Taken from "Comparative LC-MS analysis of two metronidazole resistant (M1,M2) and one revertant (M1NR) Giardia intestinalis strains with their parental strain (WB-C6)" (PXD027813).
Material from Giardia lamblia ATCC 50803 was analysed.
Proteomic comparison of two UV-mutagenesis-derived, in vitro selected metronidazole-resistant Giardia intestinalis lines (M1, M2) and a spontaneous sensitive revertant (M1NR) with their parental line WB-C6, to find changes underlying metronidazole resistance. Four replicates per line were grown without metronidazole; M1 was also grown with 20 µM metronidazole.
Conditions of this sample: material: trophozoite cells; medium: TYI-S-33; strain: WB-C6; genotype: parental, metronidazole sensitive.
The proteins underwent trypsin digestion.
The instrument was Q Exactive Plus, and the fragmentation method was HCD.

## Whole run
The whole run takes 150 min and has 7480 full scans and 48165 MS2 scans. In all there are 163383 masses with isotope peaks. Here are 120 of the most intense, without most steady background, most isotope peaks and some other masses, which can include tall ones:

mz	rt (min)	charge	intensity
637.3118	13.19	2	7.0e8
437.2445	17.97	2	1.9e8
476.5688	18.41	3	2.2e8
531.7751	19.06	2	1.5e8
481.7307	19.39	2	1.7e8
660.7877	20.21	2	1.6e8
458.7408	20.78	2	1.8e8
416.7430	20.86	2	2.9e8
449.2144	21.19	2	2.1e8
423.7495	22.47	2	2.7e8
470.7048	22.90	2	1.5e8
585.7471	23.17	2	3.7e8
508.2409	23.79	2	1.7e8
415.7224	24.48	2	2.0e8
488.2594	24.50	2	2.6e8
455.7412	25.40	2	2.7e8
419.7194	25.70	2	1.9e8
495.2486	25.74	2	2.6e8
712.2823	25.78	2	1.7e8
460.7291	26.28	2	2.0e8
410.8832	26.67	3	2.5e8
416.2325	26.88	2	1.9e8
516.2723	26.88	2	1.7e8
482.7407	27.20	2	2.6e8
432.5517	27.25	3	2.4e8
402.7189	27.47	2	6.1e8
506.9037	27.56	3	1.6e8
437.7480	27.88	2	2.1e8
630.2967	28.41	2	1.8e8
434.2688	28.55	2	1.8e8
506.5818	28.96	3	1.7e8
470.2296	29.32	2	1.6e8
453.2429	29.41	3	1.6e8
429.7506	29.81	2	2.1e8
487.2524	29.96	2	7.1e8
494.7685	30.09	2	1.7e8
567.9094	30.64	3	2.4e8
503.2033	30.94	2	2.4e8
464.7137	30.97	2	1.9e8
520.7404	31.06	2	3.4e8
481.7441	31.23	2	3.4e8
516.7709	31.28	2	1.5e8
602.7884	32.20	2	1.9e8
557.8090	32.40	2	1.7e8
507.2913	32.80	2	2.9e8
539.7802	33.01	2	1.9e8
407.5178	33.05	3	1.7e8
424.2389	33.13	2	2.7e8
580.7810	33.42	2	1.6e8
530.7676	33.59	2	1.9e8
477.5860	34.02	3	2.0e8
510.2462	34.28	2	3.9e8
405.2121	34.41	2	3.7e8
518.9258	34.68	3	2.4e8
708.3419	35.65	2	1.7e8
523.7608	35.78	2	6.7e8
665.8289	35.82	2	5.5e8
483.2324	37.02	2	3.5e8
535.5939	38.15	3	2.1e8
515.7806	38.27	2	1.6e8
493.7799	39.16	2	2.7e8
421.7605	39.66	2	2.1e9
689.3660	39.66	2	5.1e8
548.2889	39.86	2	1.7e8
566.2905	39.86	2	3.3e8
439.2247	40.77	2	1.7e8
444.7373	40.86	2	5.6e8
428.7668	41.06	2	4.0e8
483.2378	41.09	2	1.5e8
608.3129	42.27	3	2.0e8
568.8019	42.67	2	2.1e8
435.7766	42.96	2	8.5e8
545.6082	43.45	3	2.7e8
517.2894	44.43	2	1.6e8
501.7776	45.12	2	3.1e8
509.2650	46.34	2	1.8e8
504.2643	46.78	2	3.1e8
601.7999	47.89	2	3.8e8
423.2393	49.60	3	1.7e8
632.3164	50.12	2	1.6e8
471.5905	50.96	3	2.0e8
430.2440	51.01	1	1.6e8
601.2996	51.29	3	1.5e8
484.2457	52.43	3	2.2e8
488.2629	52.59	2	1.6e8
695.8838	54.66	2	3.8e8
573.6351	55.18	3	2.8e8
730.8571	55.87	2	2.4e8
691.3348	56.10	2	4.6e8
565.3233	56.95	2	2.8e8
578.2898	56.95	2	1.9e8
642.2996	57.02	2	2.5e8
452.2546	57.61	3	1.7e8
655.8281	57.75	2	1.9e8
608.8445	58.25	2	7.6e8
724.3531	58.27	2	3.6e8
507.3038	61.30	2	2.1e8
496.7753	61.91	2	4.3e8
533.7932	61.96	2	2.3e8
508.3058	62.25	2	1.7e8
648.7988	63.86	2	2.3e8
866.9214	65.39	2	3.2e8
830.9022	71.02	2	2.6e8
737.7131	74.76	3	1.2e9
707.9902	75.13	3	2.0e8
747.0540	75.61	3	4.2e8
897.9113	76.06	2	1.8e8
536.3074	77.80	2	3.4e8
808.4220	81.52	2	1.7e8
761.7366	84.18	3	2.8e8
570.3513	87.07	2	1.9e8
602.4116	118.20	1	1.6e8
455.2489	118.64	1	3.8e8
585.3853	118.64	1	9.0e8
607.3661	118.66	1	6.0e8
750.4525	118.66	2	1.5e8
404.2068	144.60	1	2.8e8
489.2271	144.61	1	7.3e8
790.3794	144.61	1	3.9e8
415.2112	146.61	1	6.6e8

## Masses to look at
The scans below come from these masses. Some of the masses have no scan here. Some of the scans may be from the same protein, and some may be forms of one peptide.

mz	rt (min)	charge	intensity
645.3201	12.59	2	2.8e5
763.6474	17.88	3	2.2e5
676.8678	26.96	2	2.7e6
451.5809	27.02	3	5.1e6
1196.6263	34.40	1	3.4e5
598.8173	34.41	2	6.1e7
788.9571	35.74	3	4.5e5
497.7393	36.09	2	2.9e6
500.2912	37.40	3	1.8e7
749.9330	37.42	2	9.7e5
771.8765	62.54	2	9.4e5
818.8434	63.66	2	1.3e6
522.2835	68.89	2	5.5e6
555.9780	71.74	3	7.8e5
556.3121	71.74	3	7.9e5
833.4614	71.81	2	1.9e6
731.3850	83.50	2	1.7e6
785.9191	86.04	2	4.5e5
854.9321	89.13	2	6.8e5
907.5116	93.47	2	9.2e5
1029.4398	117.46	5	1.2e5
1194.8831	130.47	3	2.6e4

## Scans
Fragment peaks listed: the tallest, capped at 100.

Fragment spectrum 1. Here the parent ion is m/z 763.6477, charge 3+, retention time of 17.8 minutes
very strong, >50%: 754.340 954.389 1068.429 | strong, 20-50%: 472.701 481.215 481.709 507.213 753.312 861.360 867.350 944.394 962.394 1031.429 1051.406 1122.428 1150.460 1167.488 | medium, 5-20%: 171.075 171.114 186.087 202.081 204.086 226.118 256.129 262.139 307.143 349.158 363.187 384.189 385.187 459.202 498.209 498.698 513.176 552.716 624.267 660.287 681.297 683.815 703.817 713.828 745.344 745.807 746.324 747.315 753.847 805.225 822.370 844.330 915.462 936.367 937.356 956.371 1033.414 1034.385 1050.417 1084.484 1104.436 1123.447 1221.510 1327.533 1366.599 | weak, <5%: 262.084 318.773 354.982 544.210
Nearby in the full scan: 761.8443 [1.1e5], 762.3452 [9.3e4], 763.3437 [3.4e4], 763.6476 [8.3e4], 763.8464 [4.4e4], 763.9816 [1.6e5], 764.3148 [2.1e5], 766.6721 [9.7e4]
Likeliest peptide: KGETEDSNTC[Carbamidomethyl]VNSNEC[Carbamidomethyl]TTDK 99%
Protein: VSP (GL50803_0014331, E2RU28)
Identified fragments: 202.08 internal SN, 262.08 internal TC[Carbamidomethyl], 262.14 y2, 363.19 y3, 472.70 b9-H2O++, 481.71 b9++, 552.72 b10-H2O++, 624.27 y5, 660.29 b6, 747.32 b7, 753.31 y6, 844.33 b8-NH3, 861.36 b8, 867.35 y7, 936.37 y8-H2O, 937.36 y16++, 944.39 b9-H2O, 954.39 y8, 962.39 b9, 1050.42 y9-H2O, 1051.41 y9-NH3, 1068.43 y9, 1104.44 b10-H2O, 1122.43 b10, 1150.46 y10-NH3, 1167.49 y10, 1221.51 b11, 1327.53 y11

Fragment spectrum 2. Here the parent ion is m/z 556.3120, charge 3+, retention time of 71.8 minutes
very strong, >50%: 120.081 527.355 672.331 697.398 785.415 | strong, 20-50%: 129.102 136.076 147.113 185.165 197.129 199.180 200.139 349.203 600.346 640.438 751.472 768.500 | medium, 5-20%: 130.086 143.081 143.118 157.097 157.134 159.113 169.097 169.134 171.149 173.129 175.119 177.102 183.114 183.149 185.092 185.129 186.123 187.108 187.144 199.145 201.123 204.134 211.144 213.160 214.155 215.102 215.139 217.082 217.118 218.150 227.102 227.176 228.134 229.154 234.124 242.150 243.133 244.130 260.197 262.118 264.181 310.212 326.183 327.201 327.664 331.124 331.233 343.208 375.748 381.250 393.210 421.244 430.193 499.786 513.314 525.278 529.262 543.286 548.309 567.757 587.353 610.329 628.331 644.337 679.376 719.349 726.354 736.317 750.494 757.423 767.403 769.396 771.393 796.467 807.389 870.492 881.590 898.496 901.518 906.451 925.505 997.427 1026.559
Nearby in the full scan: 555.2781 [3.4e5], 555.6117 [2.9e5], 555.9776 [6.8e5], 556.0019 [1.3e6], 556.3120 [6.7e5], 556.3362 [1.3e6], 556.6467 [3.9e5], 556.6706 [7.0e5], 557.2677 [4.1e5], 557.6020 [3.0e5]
Likeliest peptide: VVSENVIEVPSGLPAR selected as M+1 99%
Protein: Uncharacterized protein (GL50803_00101326, A8BWK6)
Identified fragments: 171.15 a2, 175.12 y1, 199.15 b2, 326.18 y3-NH3, 343.21 y3, 349.20 y7++, 513.31 y5, 529.26 b5, 600.35 y6, 628.33 b6, 697.40 y7, 796.47 y8, 925.51 y9

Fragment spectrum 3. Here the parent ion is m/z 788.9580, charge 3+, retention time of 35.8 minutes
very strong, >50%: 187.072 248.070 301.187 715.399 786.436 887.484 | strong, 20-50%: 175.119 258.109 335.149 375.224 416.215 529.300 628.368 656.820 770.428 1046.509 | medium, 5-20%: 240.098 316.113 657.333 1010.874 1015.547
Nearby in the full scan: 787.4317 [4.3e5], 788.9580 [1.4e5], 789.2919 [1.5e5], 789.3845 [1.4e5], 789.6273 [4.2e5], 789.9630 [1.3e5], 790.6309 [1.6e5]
Likeliest peptide: none found

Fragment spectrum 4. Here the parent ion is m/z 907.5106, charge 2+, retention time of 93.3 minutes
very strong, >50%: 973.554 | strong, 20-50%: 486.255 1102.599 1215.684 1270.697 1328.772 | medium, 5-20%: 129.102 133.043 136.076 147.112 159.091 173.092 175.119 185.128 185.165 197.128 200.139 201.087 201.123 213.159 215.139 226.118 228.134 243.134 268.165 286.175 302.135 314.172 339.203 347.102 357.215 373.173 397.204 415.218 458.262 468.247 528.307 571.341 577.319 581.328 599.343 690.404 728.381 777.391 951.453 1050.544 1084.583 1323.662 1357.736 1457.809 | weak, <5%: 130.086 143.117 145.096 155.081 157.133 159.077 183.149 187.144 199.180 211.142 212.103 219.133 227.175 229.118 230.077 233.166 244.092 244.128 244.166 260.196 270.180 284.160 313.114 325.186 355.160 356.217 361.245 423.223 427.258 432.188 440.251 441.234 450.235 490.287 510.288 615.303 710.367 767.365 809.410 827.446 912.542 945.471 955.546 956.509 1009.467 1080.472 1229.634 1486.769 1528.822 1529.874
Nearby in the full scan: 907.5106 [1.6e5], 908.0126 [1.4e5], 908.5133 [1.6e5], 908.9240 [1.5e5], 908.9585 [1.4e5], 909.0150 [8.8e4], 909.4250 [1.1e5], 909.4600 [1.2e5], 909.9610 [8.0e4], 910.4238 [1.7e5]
Likeliest peptide: ITAAEIFALLPTQQAAR 40%; else ITAAEIFALIPTQQAAR 40%
The sequence fits with Ile and with Leu.
Protein: Kinase, NEK (GL50803_008428, A8B655)
Identified fragments (top candidate): 175.12 y1, 187.14 a2, 197.13 b2-H2O, 215.14 b2, 226.12 internal TAA-H2O, 244.13 internal TAA, 268.17 b3-H2O, 286.18 b3, 314.17 internal AEI, 339.20 b4-H2O, 357.22 b4, 373.17 internal TAAE, 440.25 internal LPTQ, 458.26 a5, 468.25 b5-H2O, 486.26 b5, 490.29 y9-H2O++, 571.34 a6, 581.33 b6-H2O, 599.34 b6, 1215.68 y11, 1328.77 y12, 1457.81 y13

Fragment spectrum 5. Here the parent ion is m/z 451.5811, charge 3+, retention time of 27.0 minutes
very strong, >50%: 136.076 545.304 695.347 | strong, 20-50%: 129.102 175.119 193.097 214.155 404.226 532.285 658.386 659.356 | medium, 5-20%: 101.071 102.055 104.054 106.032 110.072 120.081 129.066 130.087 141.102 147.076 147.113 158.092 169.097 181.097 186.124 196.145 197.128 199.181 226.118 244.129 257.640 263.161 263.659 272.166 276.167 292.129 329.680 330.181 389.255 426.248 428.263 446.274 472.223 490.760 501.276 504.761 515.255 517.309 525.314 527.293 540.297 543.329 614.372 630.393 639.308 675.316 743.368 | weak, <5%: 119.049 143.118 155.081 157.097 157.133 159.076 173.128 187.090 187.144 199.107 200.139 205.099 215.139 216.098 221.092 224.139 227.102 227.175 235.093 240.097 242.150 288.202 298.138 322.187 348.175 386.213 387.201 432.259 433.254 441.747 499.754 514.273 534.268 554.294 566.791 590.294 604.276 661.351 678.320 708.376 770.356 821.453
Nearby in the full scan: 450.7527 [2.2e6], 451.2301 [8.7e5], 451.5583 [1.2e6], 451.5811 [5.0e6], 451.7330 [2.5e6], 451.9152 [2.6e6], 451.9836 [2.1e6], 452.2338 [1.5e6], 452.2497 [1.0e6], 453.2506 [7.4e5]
Likeliest peptide: RISSTIYQQTR 99%
Protein: Histone H4 (GL50803_00135002, A8BUJ9)
Identified fragments: 101.07 imm. Q, 136.08 imm. Y, 158.09 y1-NH3, 175.12 y1, 257.64 y4-H2O++, 276.17 y2, 348.18 y5++, 386.21 y3-H2O, 387.20 y3-NH3, 404.23 y3, 426.25 b4-H2O, 514.27 y4-H2O, 515.26 y4-NH3, 517.31 a5, 527.29 b5-H2O, 532.29 y4, 545.30 b5, 630.39 a6, 658.39 b6, 678.32 y5-NH3, 695.35 y5, 821.45 b7

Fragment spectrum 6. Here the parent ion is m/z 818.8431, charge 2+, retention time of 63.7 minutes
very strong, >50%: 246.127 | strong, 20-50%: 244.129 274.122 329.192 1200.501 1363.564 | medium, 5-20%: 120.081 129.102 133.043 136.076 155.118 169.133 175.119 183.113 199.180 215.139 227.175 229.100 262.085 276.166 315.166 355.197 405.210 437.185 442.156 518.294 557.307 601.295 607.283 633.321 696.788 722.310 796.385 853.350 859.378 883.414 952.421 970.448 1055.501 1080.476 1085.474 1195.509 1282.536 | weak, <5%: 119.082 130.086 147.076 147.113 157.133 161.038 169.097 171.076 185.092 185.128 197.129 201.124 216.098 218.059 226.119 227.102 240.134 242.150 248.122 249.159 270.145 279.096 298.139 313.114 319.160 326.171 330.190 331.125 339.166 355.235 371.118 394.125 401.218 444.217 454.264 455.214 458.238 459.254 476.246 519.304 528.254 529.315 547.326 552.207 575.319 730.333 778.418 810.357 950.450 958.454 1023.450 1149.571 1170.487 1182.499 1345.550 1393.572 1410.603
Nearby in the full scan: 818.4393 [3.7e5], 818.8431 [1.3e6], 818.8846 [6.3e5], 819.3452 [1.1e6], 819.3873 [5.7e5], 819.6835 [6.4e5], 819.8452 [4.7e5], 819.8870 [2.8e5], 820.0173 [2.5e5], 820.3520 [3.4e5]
Likeliest peptide: C[Carbamidomethyl]LYDDSSYDLETR 99%
Protein: Leucine-rich repeat protein (GL50803_0017198, E2RTP8)
Identified fragments: 133.04 a1, 136.08 imm. Y, 175.12 y1, 246.13 a2, 274.12 b2, 276.17 y2, 279.10 internal YD, 394.13 internal YDD, 405.21 y3, 437.19 b3, 518.29 y4, 552.21 b4, 633.32 y5, 796.39 y6, 883.41 y7, 970.45 y8, 1085.47 y9, 1182.50 y10-H2O, 1200.50 y10, 1345.55 y11-H2O, 1363.56 y11

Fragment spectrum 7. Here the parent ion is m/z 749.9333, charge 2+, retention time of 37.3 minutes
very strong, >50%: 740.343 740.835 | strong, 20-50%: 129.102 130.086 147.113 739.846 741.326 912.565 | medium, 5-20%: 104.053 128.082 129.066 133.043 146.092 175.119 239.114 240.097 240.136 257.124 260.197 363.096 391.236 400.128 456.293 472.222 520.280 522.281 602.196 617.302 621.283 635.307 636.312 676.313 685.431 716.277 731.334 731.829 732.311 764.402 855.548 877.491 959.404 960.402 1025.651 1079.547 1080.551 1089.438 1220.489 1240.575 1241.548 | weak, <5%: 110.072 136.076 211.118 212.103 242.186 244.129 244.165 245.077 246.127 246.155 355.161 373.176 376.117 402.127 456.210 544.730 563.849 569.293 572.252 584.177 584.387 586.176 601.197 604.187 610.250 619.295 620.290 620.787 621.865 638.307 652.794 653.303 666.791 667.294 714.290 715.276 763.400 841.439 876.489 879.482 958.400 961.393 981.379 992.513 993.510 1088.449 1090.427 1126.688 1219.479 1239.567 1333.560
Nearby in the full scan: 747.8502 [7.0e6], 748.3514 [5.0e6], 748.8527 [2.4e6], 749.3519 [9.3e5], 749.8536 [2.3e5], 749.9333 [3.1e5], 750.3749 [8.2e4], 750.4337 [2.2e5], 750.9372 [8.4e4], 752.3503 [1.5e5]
Likeliest peptide: EKDTLGGITKPAIR 90%
Protein: Histone H4 (GL50803_00135002, A8BUJ9)
Identified fragments: 175.12 y1, 240.14 b2-H2O, 355.16 b3-H2O, 373.18 b3, 456.21 b4-H2O, 456.29 y4, 522.28 b10++, 563.85 y11++, 569.29 b5-H2O, 584.39 y5, 685.43 y6, 855.55 y8, 912.57 y9, 1025.65 y10, 1126.69 y11

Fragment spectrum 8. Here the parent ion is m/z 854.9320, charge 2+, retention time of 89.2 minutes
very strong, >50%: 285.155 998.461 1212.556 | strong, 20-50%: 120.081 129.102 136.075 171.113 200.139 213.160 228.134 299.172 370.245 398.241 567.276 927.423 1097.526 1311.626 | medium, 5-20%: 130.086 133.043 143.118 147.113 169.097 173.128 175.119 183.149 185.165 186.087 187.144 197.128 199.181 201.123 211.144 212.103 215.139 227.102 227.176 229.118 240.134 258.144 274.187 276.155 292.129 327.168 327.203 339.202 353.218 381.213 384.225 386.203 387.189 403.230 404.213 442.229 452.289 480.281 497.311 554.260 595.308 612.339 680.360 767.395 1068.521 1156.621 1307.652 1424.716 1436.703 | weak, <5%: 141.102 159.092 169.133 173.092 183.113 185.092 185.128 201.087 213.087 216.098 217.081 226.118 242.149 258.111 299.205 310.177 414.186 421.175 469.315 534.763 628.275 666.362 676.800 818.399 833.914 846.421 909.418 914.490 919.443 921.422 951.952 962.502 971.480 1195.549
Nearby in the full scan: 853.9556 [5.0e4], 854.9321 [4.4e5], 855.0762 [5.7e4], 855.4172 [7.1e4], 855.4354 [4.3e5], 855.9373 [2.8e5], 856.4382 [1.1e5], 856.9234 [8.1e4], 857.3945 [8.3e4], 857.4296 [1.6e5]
Likeliest peptide: VANLVDVAC[Carbamidomethyl]SIYQEK 99%
Protein: Leucine-rich repeat protein (GL50803_0017198, E2RTP8)
Identified fragments: 129.10 y1-H2O, 130.09 y1-NH3, 133.04 imm. C(cam), 136.08 imm. Y, 143.12 a2, 147.11 y1, 171.11 b2, 173.13 internal SI-CO, 183.11 internal SI-H2O, 185.17 internal LV-CO, 186.09 internal AN, 200.14 internal NL-CO, 201.12 internal SI, 213.16 internal LV, 228.13 internal NL, 258.11 internal QE, 258.14 y2-H2O, 276.16 y2, 285.16 b3, 292.13 internal YQ, 299.17 internal ANL, 327.20 internal NLV, 370.25 a4, 381.21 b4-NH3, 386.20 y3-H2O, 387.19 y3-NH3, 398.24 b4, 404.21 y3, 442.23 internal NLVD, 469.32 a5, 480.28 b5-NH3, 497.31 b5, 567.28 y4, 595.31 b6-NH3, 612.34 b6, 680.36 y5, 767.40 y6, 846.42 p-NH3++, 909.42 y7-H2O, 927.42 y7, 998.46 y8, 1097.53 y9, 1212.56 y10, 1311.63 y11, 1424.72 y12

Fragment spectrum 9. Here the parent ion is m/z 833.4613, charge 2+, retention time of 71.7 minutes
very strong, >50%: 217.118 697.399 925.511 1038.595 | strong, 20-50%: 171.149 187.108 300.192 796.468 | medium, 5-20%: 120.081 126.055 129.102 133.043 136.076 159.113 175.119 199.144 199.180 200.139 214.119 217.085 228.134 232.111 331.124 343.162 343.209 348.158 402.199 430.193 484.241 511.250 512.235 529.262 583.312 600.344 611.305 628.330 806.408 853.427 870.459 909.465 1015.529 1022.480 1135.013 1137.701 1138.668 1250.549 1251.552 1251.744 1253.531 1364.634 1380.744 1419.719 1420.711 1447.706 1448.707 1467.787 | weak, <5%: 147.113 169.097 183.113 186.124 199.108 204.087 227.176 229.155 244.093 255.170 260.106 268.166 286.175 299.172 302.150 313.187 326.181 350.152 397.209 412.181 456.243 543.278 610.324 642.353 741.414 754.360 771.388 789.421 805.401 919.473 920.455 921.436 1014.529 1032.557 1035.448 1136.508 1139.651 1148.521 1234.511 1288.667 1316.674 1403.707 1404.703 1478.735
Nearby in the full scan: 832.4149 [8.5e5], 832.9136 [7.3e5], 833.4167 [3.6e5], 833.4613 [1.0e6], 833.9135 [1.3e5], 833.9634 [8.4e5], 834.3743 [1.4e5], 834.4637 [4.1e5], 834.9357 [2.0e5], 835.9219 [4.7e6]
Likeliest peptide: VVSENVIEVPSGLPAR 99%
Protein: Uncharacterized protein (GL50803_00101326, A8BWK6)
Identified fragments: 159.11 internal VS-CO, 169.10 internal PA, 171.15 a2, 175.12 y1, 186.12 internal NV-CO, 187.11 internal VS, 199.14 b2, 214.12 internal NV, 244.09 internal EN, 268.17 b3-H2O, 286.18 b3, 326.18 y3-NH3, 331.12 internal SEN, 343.16 internal ENV, 343.21 y3, 397.21 b4-H2O, 430.19 internal VSEN, 456.24 internal ENVI, 511.25 b5-H2O, 512.24 b5-NH3, 529.26 b5, 600.34 y6, 610.32 b6-H2O, 611.31 b6-NH3, 628.33 b6, 697.40 y7, 741.41 b7, 796.47 y8, 853.43 b8-NH3, 870.46 b8, 925.51 y9, 1038.60 y10, 1380.74 y13, 1467.79 y14

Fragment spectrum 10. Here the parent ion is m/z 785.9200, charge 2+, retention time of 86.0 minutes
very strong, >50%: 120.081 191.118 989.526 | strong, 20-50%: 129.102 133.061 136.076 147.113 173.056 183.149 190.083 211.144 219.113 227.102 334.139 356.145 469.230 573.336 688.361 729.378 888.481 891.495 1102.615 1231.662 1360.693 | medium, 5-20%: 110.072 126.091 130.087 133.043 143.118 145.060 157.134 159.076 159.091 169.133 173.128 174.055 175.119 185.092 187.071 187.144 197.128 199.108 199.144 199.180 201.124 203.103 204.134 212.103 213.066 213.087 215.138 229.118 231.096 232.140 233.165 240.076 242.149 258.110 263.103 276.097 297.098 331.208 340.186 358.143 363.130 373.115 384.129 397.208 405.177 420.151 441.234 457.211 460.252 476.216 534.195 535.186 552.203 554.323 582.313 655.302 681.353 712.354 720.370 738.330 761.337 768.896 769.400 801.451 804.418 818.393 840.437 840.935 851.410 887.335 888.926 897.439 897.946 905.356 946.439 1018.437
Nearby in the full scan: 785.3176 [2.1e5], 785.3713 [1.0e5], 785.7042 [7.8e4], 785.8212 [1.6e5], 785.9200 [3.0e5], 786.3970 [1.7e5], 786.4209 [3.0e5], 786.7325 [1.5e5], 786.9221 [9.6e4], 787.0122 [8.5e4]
Likeliest peptide: LPEELTSLDIEVGR 99%
Protein: Leucine-rich repeat protein (GL50803_0017198, E2RTP8)
Identified fragments: 175.12 y1, 183.15 a2, 211.14 b2, 232.14 y2, 331.21 y3, 340.19 b3, 356.15 internal PEE, 441.23 a4, 460.25 y4, 469.23 b4, 573.34 y5, 582.31 b5, 688.36 y6, 720.37 y13-H2O++, 729.38 y13++, 801.45 y7, 888.48 y8, 989.53 y9, 1102.62 y10, 1231.66 y11, 1360.69 y12

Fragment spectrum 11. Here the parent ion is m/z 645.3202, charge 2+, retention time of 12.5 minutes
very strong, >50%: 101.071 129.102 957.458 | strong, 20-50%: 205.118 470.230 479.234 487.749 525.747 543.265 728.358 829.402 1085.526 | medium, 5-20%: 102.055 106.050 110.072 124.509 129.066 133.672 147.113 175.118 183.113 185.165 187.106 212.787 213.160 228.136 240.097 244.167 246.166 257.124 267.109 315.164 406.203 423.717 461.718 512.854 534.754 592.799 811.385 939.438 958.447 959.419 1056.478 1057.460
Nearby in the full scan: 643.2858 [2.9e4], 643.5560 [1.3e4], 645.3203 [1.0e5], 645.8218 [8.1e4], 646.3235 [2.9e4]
Likeliest peptide: not identified

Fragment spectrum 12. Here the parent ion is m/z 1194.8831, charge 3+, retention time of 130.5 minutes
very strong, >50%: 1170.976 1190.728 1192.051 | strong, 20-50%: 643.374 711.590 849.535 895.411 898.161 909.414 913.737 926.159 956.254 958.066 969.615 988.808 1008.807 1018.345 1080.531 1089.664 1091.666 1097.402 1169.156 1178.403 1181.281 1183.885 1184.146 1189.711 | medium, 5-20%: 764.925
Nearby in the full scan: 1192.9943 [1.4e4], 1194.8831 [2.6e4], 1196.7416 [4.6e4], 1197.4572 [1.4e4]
Likeliest peptide: no reliable match

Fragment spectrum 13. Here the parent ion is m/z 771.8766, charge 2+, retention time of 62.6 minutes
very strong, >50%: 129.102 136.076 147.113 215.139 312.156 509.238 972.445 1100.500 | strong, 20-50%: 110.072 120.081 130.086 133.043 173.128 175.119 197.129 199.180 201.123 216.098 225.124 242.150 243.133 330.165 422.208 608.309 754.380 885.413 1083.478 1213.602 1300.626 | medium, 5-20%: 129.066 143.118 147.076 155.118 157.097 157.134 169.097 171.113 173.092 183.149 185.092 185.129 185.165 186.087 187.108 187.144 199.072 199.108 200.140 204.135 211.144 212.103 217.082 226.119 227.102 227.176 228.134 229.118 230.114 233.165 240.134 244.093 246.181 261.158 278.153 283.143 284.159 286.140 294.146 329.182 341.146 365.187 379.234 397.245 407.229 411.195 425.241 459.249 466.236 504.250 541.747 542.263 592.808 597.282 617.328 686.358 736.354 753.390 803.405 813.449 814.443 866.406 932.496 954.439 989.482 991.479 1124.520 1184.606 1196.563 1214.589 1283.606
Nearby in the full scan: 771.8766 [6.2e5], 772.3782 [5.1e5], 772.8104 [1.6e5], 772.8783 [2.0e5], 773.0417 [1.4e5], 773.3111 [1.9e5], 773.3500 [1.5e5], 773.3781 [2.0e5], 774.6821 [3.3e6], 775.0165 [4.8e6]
Likeliest peptide: ELSLQSNYVSGSMK 99%
Protein: Leucine-rich repeat protein (GL50803_0017198, E2RTP8)
Identified fragments: 129.10 y1-H2O, 130.09 y1-NH3, 136.08 imm. Y, 147.11 y1, 169.10 internal VS-H2O, 173.13 internal LS-CO, 187.11 internal VS, 201.12 internal LS, 215.14 a2, 216.10 internal QS, 225.12 b2-H2O, 242.15 internal LQ, 243.13 b2, 278.15 y2, 312.16 b3-H2O, 329.18 internal SLQ, 330.17 b3, 365.19 y3, 422.21 y4, 425.24 b4-H2O, 509.24 y5, 541.75 y10-H2O++, 608.31 y6, 754.38 b7-H2O, 885.41 y8, 954.44 y9-H2O, 972.45 y9, 1083.48 y10-NH3, 1100.50 y10, 1196.56 y11-NH3, 1213.60 y11, 1283.61 y12-NH3, 1300.63 y12

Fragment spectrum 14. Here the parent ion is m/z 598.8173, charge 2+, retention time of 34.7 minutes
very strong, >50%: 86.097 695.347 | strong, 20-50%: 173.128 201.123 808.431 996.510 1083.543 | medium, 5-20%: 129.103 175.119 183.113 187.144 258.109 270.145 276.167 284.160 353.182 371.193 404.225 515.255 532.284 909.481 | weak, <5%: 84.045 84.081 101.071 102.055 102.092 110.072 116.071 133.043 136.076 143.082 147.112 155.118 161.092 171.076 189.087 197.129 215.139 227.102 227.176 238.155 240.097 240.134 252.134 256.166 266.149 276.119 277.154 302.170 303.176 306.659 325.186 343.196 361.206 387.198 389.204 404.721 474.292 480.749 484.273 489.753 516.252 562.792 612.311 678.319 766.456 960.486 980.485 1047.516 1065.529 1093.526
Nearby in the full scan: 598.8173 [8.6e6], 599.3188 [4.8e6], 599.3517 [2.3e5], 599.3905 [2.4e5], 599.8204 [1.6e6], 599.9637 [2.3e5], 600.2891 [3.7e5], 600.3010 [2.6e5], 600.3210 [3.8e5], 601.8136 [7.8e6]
Relative to scan 5, the neutral mass is about 156.10 Da lighter. Recurring here: scan 5's y1, y2, y3, y4 and y5. Moved by the same mass: that scan's b5 to 389.20 (b4 here).
Likeliest peptide: ISSTIYQQTR 99%
Protein: Histone H4 (GL50803_00135002, A8BUJ9)
Identified fragments: 84.05 imm. Q-NH3, 86.10 imm. L/I, 101.07 imm. Q, 136.08 imm. Y, 161.09 internal ST-CO, 171.08 internal ST-H2O, 173.13 a2, 175.12 y1, 183.11 b2-H2O, 187.14 internal TI-CO, 189.09 internal ST, 197.13 internal TI-H2O, 201.12 b2, 215.14 internal TI, 258.11 internal SST-H2O, 270.15 b3-H2O, 276.12 internal SST, 276.17 y2, 277.15 internal IY, 284.16 internal STI-H2O, 302.17 internal STI, 361.21 a4, 371.19 b4-H2O, 387.20 y3-NH3, 389.20 b4, 404.23 y3, 404.72 y6++, 484.27 b5-H2O, 489.75 y8-H2O++, 515.26 y4-NH3, 532.28 y4, 678.32 y5-NH3, 695.35 y5, 808.43 y6, 909.48 y7, 996.51 y8, 1065.53 y9-H2O, 1083.54 y9

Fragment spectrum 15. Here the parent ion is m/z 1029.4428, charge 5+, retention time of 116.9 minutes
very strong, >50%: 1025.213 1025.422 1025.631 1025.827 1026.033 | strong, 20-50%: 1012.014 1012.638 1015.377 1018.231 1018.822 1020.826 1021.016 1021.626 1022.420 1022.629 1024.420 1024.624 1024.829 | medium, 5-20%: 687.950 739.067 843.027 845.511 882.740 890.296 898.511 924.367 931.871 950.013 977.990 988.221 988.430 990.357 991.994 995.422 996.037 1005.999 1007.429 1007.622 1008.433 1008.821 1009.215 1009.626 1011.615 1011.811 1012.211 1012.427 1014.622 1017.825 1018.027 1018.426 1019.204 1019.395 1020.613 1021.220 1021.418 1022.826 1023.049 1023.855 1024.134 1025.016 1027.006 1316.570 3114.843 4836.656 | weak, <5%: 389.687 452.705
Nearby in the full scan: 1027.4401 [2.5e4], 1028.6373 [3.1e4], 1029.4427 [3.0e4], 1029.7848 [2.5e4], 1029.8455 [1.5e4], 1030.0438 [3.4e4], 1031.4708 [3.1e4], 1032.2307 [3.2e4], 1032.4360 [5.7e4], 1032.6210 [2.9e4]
Likeliest peptide: unidentified

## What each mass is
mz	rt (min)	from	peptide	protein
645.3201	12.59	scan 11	not assigned	-
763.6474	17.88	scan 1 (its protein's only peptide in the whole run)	KGETEDSNTC[Carbamidomethyl]VNSNEC[Carbamidomethyl]TTDK	VSP (E2RU28) (rests on one peptide)
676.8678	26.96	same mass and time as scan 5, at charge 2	RISSTIYQQTR	Histone H4 (A8BUJ9)
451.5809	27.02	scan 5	RISSTIYQQTR	Histone H4 (A8BUJ9)
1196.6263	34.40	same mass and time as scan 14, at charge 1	ISSTIYQQTR	Histone H4 (A8BUJ9)
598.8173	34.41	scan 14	ISSTIYQQTR	Histone H4 (A8BUJ9)
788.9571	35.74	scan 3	not assigned	-
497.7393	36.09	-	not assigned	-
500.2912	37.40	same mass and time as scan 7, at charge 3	EKDTLGGITKPAIR	Histone H4 (A8BUJ9)
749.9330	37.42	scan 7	EKDTLGGITKPAIR	Histone H4 (A8BUJ9)
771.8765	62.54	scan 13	ELSLQSNYVSGSMK	Leucine-rich repeat protein (E2RTP8)
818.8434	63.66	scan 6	C[Carbamidomethyl]LYDDSSYDLETR	Leucine-rich repeat protein (E2RTP8)
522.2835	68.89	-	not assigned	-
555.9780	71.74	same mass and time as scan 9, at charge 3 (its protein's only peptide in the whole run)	VVSENVIEVPSGLPAR	Uncharacterized protein (A8BWK6) (rests on one peptide)
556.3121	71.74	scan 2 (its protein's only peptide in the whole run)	VVSENVIEVPSGLPAR selected as M+1	Uncharacterized protein (A8BWK6) (rests on one peptide)
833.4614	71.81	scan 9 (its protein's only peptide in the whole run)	VVSENVIEVPSGLPAR	Uncharacterized protein (A8BWK6) (rests on one peptide)
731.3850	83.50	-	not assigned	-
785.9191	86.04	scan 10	LPEELTSLDIEVGR	Leucine-rich repeat protein (E2RTP8)
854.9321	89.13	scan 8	VANLVDVAC[Carbamidomethyl]SIYQEK	Leucine-rich repeat protein (E2RTP8)
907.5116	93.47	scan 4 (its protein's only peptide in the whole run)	ITAAEIFALLPTQQAAR (I or L uncertain)	Kinase, NEK (A8B655) (rests on one peptide)
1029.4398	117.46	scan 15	not assigned	-
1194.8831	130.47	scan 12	not assigned	-

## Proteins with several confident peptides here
- Scans 5, 7 and 14: 3 peptides of Histone H4 (GL50803_00135002, A8BUJ9). These scans cover residues 19-32 and 42-52 of its 99 residues.
- Scans 6, 8, 10 and 13: 4 peptides of Leucine-rich repeat protein (GL50803_0017198, E2RTP8). These scans cover residues 91-104, 167-180 and 662-689 of its 783 residues.